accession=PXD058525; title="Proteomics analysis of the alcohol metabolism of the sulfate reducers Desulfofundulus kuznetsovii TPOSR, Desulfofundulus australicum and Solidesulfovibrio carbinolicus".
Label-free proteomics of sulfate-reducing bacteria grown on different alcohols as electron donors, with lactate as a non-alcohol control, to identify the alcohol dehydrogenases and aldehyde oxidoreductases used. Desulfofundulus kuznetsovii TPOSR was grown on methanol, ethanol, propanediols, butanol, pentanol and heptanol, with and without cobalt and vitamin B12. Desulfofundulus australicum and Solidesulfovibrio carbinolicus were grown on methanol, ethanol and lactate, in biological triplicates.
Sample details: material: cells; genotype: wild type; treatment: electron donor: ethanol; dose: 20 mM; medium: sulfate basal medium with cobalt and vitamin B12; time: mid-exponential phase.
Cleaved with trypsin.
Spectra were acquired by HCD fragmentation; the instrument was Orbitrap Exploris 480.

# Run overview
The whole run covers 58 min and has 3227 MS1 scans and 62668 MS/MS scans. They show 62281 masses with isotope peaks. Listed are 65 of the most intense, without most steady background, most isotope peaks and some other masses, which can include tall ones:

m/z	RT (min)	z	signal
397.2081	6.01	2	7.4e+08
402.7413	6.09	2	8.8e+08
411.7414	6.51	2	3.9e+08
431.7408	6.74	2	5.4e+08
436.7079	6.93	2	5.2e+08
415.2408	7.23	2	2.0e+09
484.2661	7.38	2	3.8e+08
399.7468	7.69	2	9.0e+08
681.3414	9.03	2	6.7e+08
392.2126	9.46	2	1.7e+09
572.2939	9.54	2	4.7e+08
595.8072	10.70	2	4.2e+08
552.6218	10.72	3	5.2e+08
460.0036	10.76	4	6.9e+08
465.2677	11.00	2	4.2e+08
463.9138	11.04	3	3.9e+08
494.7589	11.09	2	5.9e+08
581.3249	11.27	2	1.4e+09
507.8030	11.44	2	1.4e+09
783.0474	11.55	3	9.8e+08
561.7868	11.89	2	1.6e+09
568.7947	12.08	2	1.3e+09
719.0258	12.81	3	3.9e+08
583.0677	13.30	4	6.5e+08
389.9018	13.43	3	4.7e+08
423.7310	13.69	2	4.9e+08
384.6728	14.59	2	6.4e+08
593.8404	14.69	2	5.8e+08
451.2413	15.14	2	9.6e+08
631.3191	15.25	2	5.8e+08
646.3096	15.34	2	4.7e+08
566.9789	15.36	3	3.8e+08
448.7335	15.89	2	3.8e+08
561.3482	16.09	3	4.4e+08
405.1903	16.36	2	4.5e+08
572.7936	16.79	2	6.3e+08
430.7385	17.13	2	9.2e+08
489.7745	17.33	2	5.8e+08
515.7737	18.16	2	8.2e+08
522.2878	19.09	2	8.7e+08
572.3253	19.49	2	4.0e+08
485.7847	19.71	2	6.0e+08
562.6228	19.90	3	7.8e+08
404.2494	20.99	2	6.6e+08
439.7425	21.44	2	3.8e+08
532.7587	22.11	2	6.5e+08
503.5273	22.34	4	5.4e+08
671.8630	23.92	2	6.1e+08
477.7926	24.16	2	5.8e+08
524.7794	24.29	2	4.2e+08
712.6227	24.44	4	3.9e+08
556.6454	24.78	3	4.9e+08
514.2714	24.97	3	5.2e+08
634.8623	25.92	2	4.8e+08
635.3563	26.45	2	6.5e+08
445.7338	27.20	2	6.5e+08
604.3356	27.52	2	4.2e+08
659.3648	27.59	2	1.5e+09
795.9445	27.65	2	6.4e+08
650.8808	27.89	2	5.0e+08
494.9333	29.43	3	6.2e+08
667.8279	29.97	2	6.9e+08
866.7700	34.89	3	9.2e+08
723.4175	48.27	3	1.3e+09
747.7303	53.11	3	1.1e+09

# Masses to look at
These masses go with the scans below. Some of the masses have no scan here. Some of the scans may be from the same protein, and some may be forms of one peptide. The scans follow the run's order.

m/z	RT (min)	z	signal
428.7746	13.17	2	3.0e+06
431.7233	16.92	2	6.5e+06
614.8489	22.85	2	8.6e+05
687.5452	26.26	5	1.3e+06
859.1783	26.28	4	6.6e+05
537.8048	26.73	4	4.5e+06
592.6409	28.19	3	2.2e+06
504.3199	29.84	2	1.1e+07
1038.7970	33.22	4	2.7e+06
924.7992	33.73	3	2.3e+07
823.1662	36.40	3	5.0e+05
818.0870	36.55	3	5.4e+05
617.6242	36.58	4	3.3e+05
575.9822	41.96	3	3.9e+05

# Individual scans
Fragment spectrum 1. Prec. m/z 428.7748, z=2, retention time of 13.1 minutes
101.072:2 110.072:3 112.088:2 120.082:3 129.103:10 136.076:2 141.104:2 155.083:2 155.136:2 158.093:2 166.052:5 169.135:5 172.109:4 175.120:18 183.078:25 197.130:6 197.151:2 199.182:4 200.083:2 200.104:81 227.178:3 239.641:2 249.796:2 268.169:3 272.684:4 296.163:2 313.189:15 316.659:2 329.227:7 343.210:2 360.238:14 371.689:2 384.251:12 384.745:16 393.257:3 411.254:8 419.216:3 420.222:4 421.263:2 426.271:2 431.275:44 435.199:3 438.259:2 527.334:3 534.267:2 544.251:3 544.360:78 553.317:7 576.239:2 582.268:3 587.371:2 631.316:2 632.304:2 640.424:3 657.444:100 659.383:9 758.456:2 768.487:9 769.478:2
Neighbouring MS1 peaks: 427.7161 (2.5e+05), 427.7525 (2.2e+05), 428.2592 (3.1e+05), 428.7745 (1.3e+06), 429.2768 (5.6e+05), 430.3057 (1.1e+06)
Marked peaks:
175.12: y1+ +R
360.24: y3+ +GK
431.28: y4+ +A
544.36: y5+ +L
272.68: y5++
657.44: y6+ +I
329.23: y6++
393.26: y7++ +Q
200.10: b2+ +AQ
313.19: b3+ +I
426.27: b4+ +L
158.09: y1-NH3+
343.21: y3-NH3+
527.33: y5-NH3+
640.42: y6-NH3+
384.75: y7-NH3++
183.08: b2-NH3+
296.16: b3-NH3+
172.11: a2+
199.18: int IL-CO
227.18: int IL
101.07: imm(Q)
112.09: imm(R-NH3)
Match: AQILAGKR
Estimated confidence: 0.99
From: Aconitate hydratase A (C3Y92_03145, A0A4P6HY93, Solidesulfovibrio carbinolicus)

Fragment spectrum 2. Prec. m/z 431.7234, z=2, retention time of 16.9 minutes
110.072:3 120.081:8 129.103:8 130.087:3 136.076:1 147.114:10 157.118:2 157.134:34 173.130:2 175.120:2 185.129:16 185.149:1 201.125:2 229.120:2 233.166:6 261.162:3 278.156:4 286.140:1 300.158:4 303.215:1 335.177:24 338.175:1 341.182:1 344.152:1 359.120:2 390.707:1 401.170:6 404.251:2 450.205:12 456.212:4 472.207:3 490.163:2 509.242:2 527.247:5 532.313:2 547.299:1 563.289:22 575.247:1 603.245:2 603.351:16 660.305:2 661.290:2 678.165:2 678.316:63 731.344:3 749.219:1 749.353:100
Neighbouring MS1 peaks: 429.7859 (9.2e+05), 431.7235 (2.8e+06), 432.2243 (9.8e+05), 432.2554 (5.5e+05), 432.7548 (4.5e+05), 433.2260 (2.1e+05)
Marked peaks:
147.11: y1+ +K
278.16: y2+ +M
335.18: y3+ +G
450.21: y4+ +D
563.29: y5+ +L
678.32: y6+ +D
749.35: y7+ +A
185.13: b2+ +IA
300.16: b3+ +D
129.10: y1-H2O+
130.09: y1-NH3+
660.31: y6-H2O+
661.29: y6-NH3+
731.34: y7-H2O+
157.13: a2+
201.13: int DL-CO
229.12: int DL
286.14: int LDG
401.17: int DLDG
Match: IADLDGMK
Estimated confidence: 0.99
From: Aconitate hydratase A (C3Y92_03145, A0A4P6HY93, Solidesulfovibrio carbinolicus)

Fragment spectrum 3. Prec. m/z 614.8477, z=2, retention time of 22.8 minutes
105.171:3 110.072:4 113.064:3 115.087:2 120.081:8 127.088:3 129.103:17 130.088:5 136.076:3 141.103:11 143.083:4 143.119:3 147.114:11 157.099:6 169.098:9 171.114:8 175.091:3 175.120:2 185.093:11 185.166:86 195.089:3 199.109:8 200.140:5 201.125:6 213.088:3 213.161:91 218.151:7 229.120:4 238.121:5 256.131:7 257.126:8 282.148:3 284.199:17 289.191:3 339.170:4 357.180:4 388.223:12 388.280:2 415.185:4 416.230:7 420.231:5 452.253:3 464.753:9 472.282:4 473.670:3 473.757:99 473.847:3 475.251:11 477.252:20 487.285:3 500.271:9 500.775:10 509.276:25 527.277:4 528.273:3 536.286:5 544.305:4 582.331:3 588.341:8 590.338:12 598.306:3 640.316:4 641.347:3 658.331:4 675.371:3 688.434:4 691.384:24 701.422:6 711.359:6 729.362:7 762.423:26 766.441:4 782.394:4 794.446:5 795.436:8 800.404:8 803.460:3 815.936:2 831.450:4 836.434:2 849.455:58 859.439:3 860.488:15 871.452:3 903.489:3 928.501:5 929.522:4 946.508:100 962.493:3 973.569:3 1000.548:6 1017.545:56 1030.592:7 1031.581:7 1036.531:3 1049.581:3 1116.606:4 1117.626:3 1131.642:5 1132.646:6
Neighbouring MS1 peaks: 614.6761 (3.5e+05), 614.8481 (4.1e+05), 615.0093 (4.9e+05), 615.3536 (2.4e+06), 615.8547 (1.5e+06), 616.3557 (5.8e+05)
Marked peaks:
147.11: y1+ +K
388.22: y4+ +PGS
475.25: y5+ +S
588.34: y6+ +I
701.42: y7+ +L
929.52: y9+ +DL
1030.59: y10+ +T
1131.64: y11+ +T
199.11: b2+ +PT
415.19: b4+ +TD
528.27: b5+ +L
641.35: b6+ +L
129.10: y1-H2O+
130.09: y1-NH3+
282.15: b3-H2O+
171.11: a2+
500.27: a5+
1132.65: y11+ isotope
Match: PTTDLLISPGSK
Estimated confidence: 0.90
From: Aconitate hydratase A (C3Y92_03145, A0A4P6HY93, Solidesulfovibrio carbinolicus)

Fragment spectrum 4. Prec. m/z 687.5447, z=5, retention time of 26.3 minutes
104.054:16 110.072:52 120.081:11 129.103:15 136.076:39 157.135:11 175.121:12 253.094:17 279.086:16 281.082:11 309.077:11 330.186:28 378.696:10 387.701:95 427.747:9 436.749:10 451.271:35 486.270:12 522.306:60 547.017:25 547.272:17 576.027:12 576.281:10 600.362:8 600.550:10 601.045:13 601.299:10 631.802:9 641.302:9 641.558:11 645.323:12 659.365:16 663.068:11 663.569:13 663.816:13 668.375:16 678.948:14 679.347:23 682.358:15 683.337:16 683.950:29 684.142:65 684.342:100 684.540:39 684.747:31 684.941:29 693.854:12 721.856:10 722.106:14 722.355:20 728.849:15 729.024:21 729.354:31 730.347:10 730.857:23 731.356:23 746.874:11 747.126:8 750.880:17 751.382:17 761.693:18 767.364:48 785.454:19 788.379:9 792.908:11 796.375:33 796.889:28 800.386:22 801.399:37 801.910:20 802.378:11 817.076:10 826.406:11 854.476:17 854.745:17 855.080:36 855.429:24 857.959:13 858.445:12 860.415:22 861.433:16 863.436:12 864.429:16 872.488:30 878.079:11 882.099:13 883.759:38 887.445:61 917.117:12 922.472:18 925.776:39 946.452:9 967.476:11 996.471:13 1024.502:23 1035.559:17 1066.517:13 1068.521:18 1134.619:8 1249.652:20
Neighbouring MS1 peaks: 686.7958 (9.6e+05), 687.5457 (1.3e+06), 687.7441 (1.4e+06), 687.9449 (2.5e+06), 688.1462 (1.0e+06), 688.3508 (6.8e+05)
Marked peaks:
175.12: y1+ +R
451.27: y3+ +YL
522.31: y4+ +A
659.37: y5+ +H
330.19: y5++
387.70: y6++ +D
730.86: y12++
796.38: y13++ +M
860.42: y14++ +Q
967.48: y16++ +TL
645.32: y16+++
1024.50: y17++ +N
683.34: y17+++
729.02: y18+++ +H
767.36: y19+++ +D
800.39: y20+++ +V
854.75: y21+++ +Y
883.76: y22+++ +S
486.27: b4+
785.45: b7+ +LSV
872.49: b8+ +S
436.75: b8++
1035.56: b9+ +Y
1134.62: b10+ +V
1249.65: b11+ +D
693.85: b12++ +H
750.88: b13++ +N
801.40: b14++ +T
857.96: b15++ +L
887.45: b23+++
925.78: b24+++ +D
378.70: y6-H2O++
721.86: y12-H2O++
722.36: y12-NH3++
668.38: b6-H2O+
854.48: b8-H2O+
427.75: b8-H2O++
683.95: parent-H2O^5
684.14: parent-NH3^5
253.09: int DH
104.05: imm(M)
110.07: imm(H)
120.08: imm(F)
136.08: imm(Y)
684.34: parent-NH3^5 isotope
684.54: parent-NH3^5 2nd isotope
729.35: y18+++ isotope
731.36: y12++ isotope
751.38: b13++ isotope
855.08: y21+++ isotope
Match: VRTELSVSYVDHNTLQMGFRNPDDHAYLR
Estimated confidence: 0.99
From: Aconitate hydratase A (C3Y92_03145, A0A4P6HY93, Solidesulfovibrio carbinolicus)

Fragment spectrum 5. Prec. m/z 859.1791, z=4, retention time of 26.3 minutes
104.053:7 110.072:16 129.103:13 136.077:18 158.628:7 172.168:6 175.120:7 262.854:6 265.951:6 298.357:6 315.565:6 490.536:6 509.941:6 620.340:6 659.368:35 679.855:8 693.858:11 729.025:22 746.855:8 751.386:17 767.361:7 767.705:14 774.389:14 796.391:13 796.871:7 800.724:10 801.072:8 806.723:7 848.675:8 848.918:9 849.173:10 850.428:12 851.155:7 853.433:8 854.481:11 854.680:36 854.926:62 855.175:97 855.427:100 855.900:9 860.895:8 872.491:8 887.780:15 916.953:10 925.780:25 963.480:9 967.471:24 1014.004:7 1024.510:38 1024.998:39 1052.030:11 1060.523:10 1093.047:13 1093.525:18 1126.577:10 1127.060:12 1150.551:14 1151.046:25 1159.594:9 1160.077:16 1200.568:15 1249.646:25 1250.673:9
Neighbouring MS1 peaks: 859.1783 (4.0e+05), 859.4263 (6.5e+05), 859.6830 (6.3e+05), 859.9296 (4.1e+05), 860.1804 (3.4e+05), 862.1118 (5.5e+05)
Same neutral mass as scan 4, at another charge and at about the same time. The peaks in common include that scan's b24+++, y1+, y5+, y13++, y16++, y17++, y18+++ and y19+++.
Marked peaks:
175.12: y1+ +R
659.37: y5+
774.39: y6+ +D
796.39: y13++
916.95: y15++ +LQ
967.47: y16++ +T
1024.51: y17++ +N
1093.05: y18++ +H
729.03: y18+++
1150.55: y19++ +D
767.36: y19+++
872.49: b8+
1249.65: b11+ +YVD
693.86: b12++ +H
925.78: b24+++
854.48: b8-H2O+
854.68: parent-H2O++++
854.93: parent-NH3++++
104.05: imm(M)
110.07: imm(H)
136.08: imm(Y)
855.18: parent-NH3++++ isotope
855.43: parent-NH3++++ 2nd isotope
1151.05: y19++ isotope
Match: VRTELSVSYVDHNTLQMGFRNPDDHAYLR
Estimated confidence: 0.90
From: Aconitate hydratase A (C3Y92_03145, A0A4P6HY93, Solidesulfovibrio carbinolicus)

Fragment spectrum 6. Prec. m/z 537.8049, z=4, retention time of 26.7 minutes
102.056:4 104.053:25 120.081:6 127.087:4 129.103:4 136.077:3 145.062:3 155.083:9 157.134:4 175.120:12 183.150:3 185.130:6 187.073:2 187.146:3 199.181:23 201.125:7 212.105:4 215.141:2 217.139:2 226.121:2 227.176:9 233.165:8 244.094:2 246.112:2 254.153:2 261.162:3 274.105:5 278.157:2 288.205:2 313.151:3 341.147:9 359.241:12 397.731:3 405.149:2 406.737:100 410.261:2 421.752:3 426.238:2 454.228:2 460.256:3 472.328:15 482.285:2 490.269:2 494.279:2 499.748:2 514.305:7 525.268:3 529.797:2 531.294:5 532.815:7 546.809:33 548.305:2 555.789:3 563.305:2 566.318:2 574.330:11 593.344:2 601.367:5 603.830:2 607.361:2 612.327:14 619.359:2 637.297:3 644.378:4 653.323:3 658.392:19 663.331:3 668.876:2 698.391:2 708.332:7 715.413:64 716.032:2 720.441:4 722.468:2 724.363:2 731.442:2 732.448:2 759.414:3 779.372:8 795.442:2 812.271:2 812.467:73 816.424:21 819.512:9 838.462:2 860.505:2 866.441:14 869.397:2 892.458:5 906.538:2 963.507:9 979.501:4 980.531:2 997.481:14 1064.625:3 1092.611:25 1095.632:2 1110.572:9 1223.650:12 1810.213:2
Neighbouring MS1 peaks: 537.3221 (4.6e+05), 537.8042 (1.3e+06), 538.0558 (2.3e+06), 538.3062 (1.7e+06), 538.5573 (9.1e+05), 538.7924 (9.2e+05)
Marked peaks:
175.12: y1+ +R
288.21: y2+ +L
359.24: y3+ +A
472.33: y4+ +I
601.37: y5+ +E
658.39: y6+ +G
715.41: y7+ +G
812.47: y8+ +P
406.74: y8++
227.18: b2+ +II
607.36: b5+ +KDH
720.44: b6+ +L
819.51: b7+ +V
410.26: b7++
906.54: b8+ +S
482.29: b9++ +G
1092.61: b10+ +E
546.81: b10++
1223.65: b11+ +M
612.33: b11++
668.88: b12++ +I
698.39: y7-NH3+
795.44: y8-NH3+
397.73: y8-H2O++
199.18: a2+
127.09: int PG-CO
145.06: int SG
155.08: int PG
157.13: int IA-CO
185.13: int IA
187.07: int GE
212.11: int PGG
244.09: int GGE
274.11: int SGE
341.15: int PGGE
405.15: int SGEM
454.23: int PGGEI
525.27: int PGGEIA
102.06: imm(E)
104.05: imm(M)
Match: IIKDHLVSGEMIPGGEIALR
Estimated confidence: 0.99
From: Aconitate hydratase A (C3Y92_03145, A0A4P6HY93, Solidesulfovibrio carbinolicus)

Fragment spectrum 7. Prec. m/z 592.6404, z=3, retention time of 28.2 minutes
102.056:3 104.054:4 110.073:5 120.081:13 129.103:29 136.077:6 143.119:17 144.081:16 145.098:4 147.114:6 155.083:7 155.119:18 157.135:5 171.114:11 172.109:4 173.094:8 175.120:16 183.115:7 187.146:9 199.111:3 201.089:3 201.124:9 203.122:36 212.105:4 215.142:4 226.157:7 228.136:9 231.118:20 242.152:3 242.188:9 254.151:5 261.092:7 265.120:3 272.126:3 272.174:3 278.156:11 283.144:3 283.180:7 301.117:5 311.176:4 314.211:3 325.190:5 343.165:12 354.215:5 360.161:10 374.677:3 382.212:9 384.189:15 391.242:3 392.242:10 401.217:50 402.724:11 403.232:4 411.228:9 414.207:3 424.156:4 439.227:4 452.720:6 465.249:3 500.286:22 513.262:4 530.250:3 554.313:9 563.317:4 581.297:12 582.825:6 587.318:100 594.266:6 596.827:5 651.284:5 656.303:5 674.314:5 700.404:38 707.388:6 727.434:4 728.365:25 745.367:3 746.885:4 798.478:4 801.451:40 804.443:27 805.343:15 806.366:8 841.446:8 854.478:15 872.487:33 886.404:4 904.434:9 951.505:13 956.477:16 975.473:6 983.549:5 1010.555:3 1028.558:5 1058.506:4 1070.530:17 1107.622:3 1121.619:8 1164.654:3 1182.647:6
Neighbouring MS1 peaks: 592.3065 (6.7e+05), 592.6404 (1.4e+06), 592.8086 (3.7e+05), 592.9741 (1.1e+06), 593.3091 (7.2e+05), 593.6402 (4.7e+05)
Marked peaks:
175.12: y1+ +R
401.22: y3+ +PE
500.29: y4+ +V
587.32: y5+ +S
700.40: y6+ +L
801.45: y7+ +T
872.49: y8+ +A
563.32: y11++ +PGV
1182.65: y12+ +G
231.12: b2+ +VM
360.16: b3+ +E
594.27: b5+ +YA
651.28: b6+ +G
904.43: b9+ +PGV
975.47: b10+ +A
384.19: y3-NH3+
854.48: y8-H2O+
1107.62: y11-H2O+
554.31: y11-H2O++
1164.65: y12-H2O+
582.83: y12-H2O++
1058.51: b11-H2O+
203.12: a2+
143.12: int VA-CO
145.10: int AT-CO
155.08: int GP
171.11: int VA
173.09: int AT
183.12: int LS-H2O
187.15: int TL-CO
201.12: int LS
212.11: int GPG
215.14: int TL
228.14: int GVA
254.15: int PGV
261.09: int ME
283.14: int AGPG
325.19: int PGVA
424.16: int MEY
102.06: imm(E)
104.05: imm(M)
136.08: imm(Y)
Match: VMEYAGPGVATLSVPER
Estimated confidence: 0.99
From: Aconitate hydratase A (C3Y92_03145, A0A4P6HY93, Solidesulfovibrio carbinolicus)

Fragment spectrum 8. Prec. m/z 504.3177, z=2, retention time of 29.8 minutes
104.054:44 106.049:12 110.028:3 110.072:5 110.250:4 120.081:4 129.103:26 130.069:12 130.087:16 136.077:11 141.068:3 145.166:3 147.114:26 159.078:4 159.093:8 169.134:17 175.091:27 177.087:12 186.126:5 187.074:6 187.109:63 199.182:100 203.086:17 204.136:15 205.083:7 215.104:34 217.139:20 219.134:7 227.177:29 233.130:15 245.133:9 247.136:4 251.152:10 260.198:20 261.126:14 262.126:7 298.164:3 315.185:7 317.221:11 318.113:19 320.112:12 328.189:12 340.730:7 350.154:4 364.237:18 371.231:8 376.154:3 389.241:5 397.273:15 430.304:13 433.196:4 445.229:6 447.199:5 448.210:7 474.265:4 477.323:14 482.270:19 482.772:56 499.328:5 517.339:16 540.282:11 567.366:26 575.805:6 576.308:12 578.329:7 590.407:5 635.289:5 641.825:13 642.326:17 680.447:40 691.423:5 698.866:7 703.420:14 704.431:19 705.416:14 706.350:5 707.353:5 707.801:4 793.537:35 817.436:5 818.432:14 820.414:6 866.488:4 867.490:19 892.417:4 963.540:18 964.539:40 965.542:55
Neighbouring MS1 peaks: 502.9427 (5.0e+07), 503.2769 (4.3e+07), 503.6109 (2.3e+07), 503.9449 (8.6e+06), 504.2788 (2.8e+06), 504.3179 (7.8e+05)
Marked peaks:
147.11: y1+ +K
204.14: y2+ +G
317.22: y3+ +L
430.30: y4+ +L
567.37: y5+ +H
680.45: y6+ +L
340.73: y6++
793.54: y7+ +I
397.27: y7++
215.10: b2+ +DV
328.19: b3+ +I
578.33: b5+ +LH
691.42: b6+ +L
129.10: y1-H2O+
130.09: y1-NH3+
186.13: y2-H2O+
187.11: a2+
364.24: int ILH
477.32: int ILHL
110.07: imm(H)
Match: DVILHLLGK
Estimated confidence: 0.99
From: Aconitate hydratase A (C3Y92_03145, A0A4P6HY93, Solidesulfovibrio carbinolicus)
Probable co-eluting peptide: LLMADPYWKELK [z=3] - b2+ 227.18, y2+ 260.20, y3+ 389.24, y4+ 517.34, y5+ 703.42, y6+ 866.49, y7+ 963.54

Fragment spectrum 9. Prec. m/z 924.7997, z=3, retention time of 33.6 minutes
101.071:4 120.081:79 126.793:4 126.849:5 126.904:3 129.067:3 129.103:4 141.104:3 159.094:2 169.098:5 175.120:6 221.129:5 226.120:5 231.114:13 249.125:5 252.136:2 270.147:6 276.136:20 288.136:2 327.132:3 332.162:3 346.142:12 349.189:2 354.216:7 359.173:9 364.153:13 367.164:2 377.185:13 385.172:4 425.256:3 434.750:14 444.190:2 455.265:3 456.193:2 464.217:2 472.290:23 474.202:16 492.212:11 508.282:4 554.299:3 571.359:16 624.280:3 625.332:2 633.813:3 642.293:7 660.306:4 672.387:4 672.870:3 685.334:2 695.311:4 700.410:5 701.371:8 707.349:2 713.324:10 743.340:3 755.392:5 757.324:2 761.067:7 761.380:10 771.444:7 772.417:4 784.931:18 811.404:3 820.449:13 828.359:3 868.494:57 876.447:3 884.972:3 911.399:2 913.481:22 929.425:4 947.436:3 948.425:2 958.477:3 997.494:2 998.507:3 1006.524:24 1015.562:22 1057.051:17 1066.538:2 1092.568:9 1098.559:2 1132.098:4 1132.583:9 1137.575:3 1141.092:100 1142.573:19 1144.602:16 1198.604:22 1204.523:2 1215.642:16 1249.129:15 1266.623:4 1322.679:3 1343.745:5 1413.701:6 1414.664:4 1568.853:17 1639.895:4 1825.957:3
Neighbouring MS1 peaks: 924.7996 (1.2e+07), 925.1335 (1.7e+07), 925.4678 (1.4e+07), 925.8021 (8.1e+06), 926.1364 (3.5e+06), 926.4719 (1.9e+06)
Marked peaks:
175.12: y1+ +R
472.29: y4+ +PSI
571.36: y5+ +V
700.41: y6+ +E
771.44: y7+ +A
868.49: y8+ +P
434.75: y8++
1015.56: y9+ +F
508.28: y9++
1144.60: y10+ +E
1215.64: y11+ +A
1343.75: y12+ +K
1568.85: y14+ +PQ
784.93: y14++
1639.90: y15+ +A
820.45: y15++
884.97: y16++ +E
1825.96: y17+ +G
913.48: y17++
1006.52: y18++ +W
1057.05: y19++ +T
1092.57: y20++ +A
1141.09: y21++ +P
1198.60: y22++ +D
1249.13: y23++ +T
1322.68: y24++ +F
129.07: b2+ +GA
276.14: b3+ +F
377.19: b4+ +T
492.21: b5+ +D
660.31: b7+ +PA
947.44: b9+ +TW
1204.52: b12+ +GEA
455.27: y4-NH3+
876.45: y16-NH3++
1132.10: y21-H2O++
1132.58: y21-NH3++
359.17: b4-H2O+
474.20: b5-H2O+
642.29: b7-H2O+
743.34: b8-H2O+
929.43: b9-H2O+
101.07: a2+
349.19: a4+
464.22: a5+
141.10: int PA-CO
169.10: int PA
221.13: int FT-CO
226.12: int PQ
231.11: int FT-H2O
249.13: int FT
252.14: int PAT-H2O
270.15: int PAT
288.14: int TW
346.14: int FTD-H2O
354.22: int PQK
364.15: int FTD
385.17: int TDPA
425.26: int APQK
444.19: int WGEA
554.30: int PQKAE
701.37: int PQKAEF
120.08: imm(F)
159.09: imm(W)
Match: GAFTDPATWGEAPQKAEFPAEVPSIR
Estimated confidence: 0.99
From: Aconitate hydratase A (C3Y92_03145, A0A4P6HY93, Solidesulfovibrio carbinolicus)

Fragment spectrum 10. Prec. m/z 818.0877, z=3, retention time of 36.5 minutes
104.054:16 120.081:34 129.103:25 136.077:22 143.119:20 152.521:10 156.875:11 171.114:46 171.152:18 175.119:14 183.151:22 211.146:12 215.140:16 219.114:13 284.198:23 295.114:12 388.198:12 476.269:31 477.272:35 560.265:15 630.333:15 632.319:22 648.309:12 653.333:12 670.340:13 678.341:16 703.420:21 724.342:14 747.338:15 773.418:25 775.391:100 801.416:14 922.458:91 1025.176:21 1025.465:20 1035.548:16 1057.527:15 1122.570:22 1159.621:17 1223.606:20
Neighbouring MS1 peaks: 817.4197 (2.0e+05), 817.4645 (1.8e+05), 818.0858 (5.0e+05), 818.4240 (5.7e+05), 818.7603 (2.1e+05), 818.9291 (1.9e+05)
Marked peaks:
476.27: y4+
678.34: y6+ +SD
775.39: y7+ +P
388.20: y7++
922.46: y8+ +F
1035.55: y9+ +I
1122.57: y10+ +S
1223.61: y11+ +T
171.11: b2+ +AV
284.20: b3+ +I
630.33: b6+ +TNM
1057.53: b11+
129.10: y1-H2O+
670.34: b7-NH3+
143.12: a2+
215.14: int IT
104.05: imm(M)
120.08: imm(F)
Match: AVITNMGAELGATTSIFPSDEVTK
Estimated confidence: 0.90
From: Aconitate hydratase A (C3Y92_03145, A0A4P6HY93, Solidesulfovibrio carbinolicus)

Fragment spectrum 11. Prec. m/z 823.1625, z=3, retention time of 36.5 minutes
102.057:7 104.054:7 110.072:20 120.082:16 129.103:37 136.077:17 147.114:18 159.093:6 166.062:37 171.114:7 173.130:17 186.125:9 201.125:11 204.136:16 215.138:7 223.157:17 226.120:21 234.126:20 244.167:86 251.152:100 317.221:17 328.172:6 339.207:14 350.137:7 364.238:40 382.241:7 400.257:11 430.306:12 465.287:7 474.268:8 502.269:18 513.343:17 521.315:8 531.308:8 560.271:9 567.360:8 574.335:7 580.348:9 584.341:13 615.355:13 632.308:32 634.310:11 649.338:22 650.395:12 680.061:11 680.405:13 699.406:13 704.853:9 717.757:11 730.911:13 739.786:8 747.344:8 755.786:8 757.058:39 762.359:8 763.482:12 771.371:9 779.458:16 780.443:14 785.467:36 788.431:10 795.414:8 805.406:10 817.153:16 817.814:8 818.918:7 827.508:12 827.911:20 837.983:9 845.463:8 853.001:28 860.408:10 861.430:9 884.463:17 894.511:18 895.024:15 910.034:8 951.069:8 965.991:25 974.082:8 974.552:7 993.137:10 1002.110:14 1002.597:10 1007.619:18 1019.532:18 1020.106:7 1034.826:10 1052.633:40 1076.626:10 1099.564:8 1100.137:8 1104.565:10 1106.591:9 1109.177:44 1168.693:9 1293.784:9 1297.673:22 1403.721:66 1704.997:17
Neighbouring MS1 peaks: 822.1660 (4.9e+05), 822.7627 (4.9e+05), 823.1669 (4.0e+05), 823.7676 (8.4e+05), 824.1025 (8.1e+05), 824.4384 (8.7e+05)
Relative to scan 8, this peptide measures about 1459.84 Da heavier. Shared peaks include that scan's y1+, y2+, y3+, y4+ and y5+.
Marked peaks:
147.11: y1+ +K
204.14: y2+ +G
317.22: y3+ +L
430.31: y4+ +L
567.36: y5+ +H
1007.62: y9+
1293.78: y12+ +TGK
1705.00: y16+
853.00: y16++
1002.11: y19++ +GKL
1052.63: y20++ +T
1109.18: y21++ +L
739.79: y21+++
785.47: y22+++ +H
251.15: b2+ +IH
364.24: b3+ +L
465.29: b4+ +T
650.40: b6+ +GK
763.48: b7+ +L
382.24: b7++
730.91: b14++
788.43: b15++ +D
837.98: b16++ +V
894.51: b17++ +I
951.07: b18++ +L
129.10: y1-H2O+
186.13: y2-H2O+
1100.14: y21-H2O++
1168.69: y22-H2O++
223.16: a2+
817.15: parent-H2O+++
400.26: int LTGK
110.07: imm(H)
159.09: imm(W)
Match: IHLTGKLPGWATGKDVILHLLGK
Estimated confidence: 0.99
From: Aconitate hydratase A (C3Y92_03145, A0A4P6HY93, Solidesulfovibrio carbinolicus)

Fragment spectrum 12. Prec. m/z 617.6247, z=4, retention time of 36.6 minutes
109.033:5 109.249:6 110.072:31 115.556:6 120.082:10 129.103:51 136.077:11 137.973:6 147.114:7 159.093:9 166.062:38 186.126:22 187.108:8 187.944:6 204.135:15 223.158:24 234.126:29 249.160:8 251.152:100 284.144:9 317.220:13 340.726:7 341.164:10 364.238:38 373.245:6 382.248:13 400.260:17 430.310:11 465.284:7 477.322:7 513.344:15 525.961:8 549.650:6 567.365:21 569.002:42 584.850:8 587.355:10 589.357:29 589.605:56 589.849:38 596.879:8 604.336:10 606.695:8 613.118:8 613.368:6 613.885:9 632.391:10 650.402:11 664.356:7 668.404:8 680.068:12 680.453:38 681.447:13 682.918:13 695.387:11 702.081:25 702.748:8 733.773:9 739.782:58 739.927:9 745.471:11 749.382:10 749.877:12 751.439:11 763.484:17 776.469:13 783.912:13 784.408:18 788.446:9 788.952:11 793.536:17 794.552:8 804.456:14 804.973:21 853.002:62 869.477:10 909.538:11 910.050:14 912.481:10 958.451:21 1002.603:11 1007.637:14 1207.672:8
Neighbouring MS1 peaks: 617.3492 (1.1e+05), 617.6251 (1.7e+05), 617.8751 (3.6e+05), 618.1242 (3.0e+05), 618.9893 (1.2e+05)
The same neutral mass as scan 11, in a different charge state and at about the same time. The peaks in common include scan 11's y1+, y2+, y3+, y4+, y5+, y9+, y16++ and y21+++.
Marked peaks:
147.11: y1+ +K
204.14: y2+ +G
317.22: y3+ +L
430.31: y4+ +L
567.37: y5+ +H
680.45: y6+ +L
340.73: y6++
793.54: y7+ +I
1007.64: y9+ +DV
596.88: y11++ +GK
682.92: y13++ +AT
804.46: y15++ +GW
853.00: y16++ +P
569.00: y16+++
909.54: y17++ +L
606.70: y17+++
668.40: y19+++ +GK
702.08: y20+++ +T
739.78: y21+++ +L
251.15: b2+ +IH
364.24: b3+ +L
465.28: b4+ +T
650.40: b6+ +GK
763.48: b7+ +L
382.25: b7++
788.45: b15++
525.96: b15+++
680.07: b19+++
129.10: y1-H2O+
186.13: y2-H2O+
187.11: y2-NH3+
632.39: b6-H2O+
745.47: b7-H2O+
373.25: b7-H2O++
223.16: a2+
613.12: parent-H2O++++
613.37: parent-NH3++++
341.16: int PGW
400.26: int LTGK
477.32: int ILHL
110.07: imm(H)
159.09: imm(W)
788.95: b15++ isotope
Match: IHLTGKLPGWATGKDVILHLLGK
Estimated confidence: 0.99
From: Aconitate hydratase A (C3Y92_03145, A0A4P6HY93, Solidesulfovibrio carbinolicus)

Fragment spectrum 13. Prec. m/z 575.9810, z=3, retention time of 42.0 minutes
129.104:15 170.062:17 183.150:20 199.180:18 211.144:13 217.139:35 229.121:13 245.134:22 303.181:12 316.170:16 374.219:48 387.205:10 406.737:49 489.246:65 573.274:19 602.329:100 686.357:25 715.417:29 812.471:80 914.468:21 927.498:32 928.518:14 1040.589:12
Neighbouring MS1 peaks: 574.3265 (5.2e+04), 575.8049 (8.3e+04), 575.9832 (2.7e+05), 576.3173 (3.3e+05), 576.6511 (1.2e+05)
Marked peaks:
303.18: y3+ +GAR
374.22: y4+ +A
489.25: y5+ +D
602.33: y6+ +L
715.42: y7+ +L
812.47: y8+ +P
406.74: y8++
927.50: y9+ +D
1040.59: y10+ +I
245.13: b2+ +ML
316.17: b3+ +A
387.21: b4+ +A
573.27: b6+ +EG
686.36: b7+ +L
914.47: b9+ +ID
217.14: a2+
183.15: int PL-CO
211.14: int PL
229.12: int ID
Match: MLAAEGLIDPLLDAGAR
Estimated confidence: 0.99
From: Aconitate hydratase A (C3Y92_03145, A0A4P6HY93, Solidesulfovibrio carbinolicus)

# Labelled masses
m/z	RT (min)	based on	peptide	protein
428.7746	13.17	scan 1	AQILAGKR	Aconitate hydratase A (A0A4P6HY93)
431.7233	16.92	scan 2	IADLDGMK	Aconitate hydratase A (A0A4P6HY93)
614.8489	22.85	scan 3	PTTDLLISPGSK	Aconitate hydratase A (A0A4P6HY93)
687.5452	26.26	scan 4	VRTELSVSYVDHNTLQMGFRNPDDHAYLR	Aconitate hydratase A (A0A4P6HY93)
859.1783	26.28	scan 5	VRTELSVSYVDHNTLQMGFRNPDDHAYLR	Aconitate hydratase A (A0A4P6HY93)
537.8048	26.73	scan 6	IIKDHLVSGEMIPGGEIALR	Aconitate hydratase A (A0A4P6HY93)
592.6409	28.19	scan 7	VMEYAGPGVATLSVPER	Aconitate hydratase A (A0A4P6HY93)
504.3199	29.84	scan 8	DVILHLLGK	Aconitate hydratase A (A0A4P6HY93)
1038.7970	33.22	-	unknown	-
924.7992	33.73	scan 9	GAFTDPATWGEAPQKAEFPAEVPSIR	Aconitate hydratase A (A0A4P6HY93)
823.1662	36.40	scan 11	IHLTGKLPGWATGKDVILHLLGK	Aconitate hydratase A (A0A4P6HY93)
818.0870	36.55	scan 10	AVITNMGAELGATTSIFPSDEVTK	Aconitate hydratase A (A0A4P6HY93)
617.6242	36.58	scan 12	IHLTGKLPGWATGKDVILHLLGK	Aconitate hydratase A (A0A4P6HY93)
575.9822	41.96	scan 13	MLAAEGLIDPLLDAGAR	Aconitate hydratase A (A0A4P6HY93)

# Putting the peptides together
- Scans 1, 2, 3, 4, 5, 6, 7, 8, 9, 10, 11, 12 and 13: 11 peptides of Aconitate hydratase A (C3Y92_03145, A0A4P6HY93, Solidesulfovibrio carbinolicus). These scans cover residues 9-28, 54-82, 159-181, 191-231, 281-288, 309-316, 319-330, 335-351 and 407-432 of its 640 residues.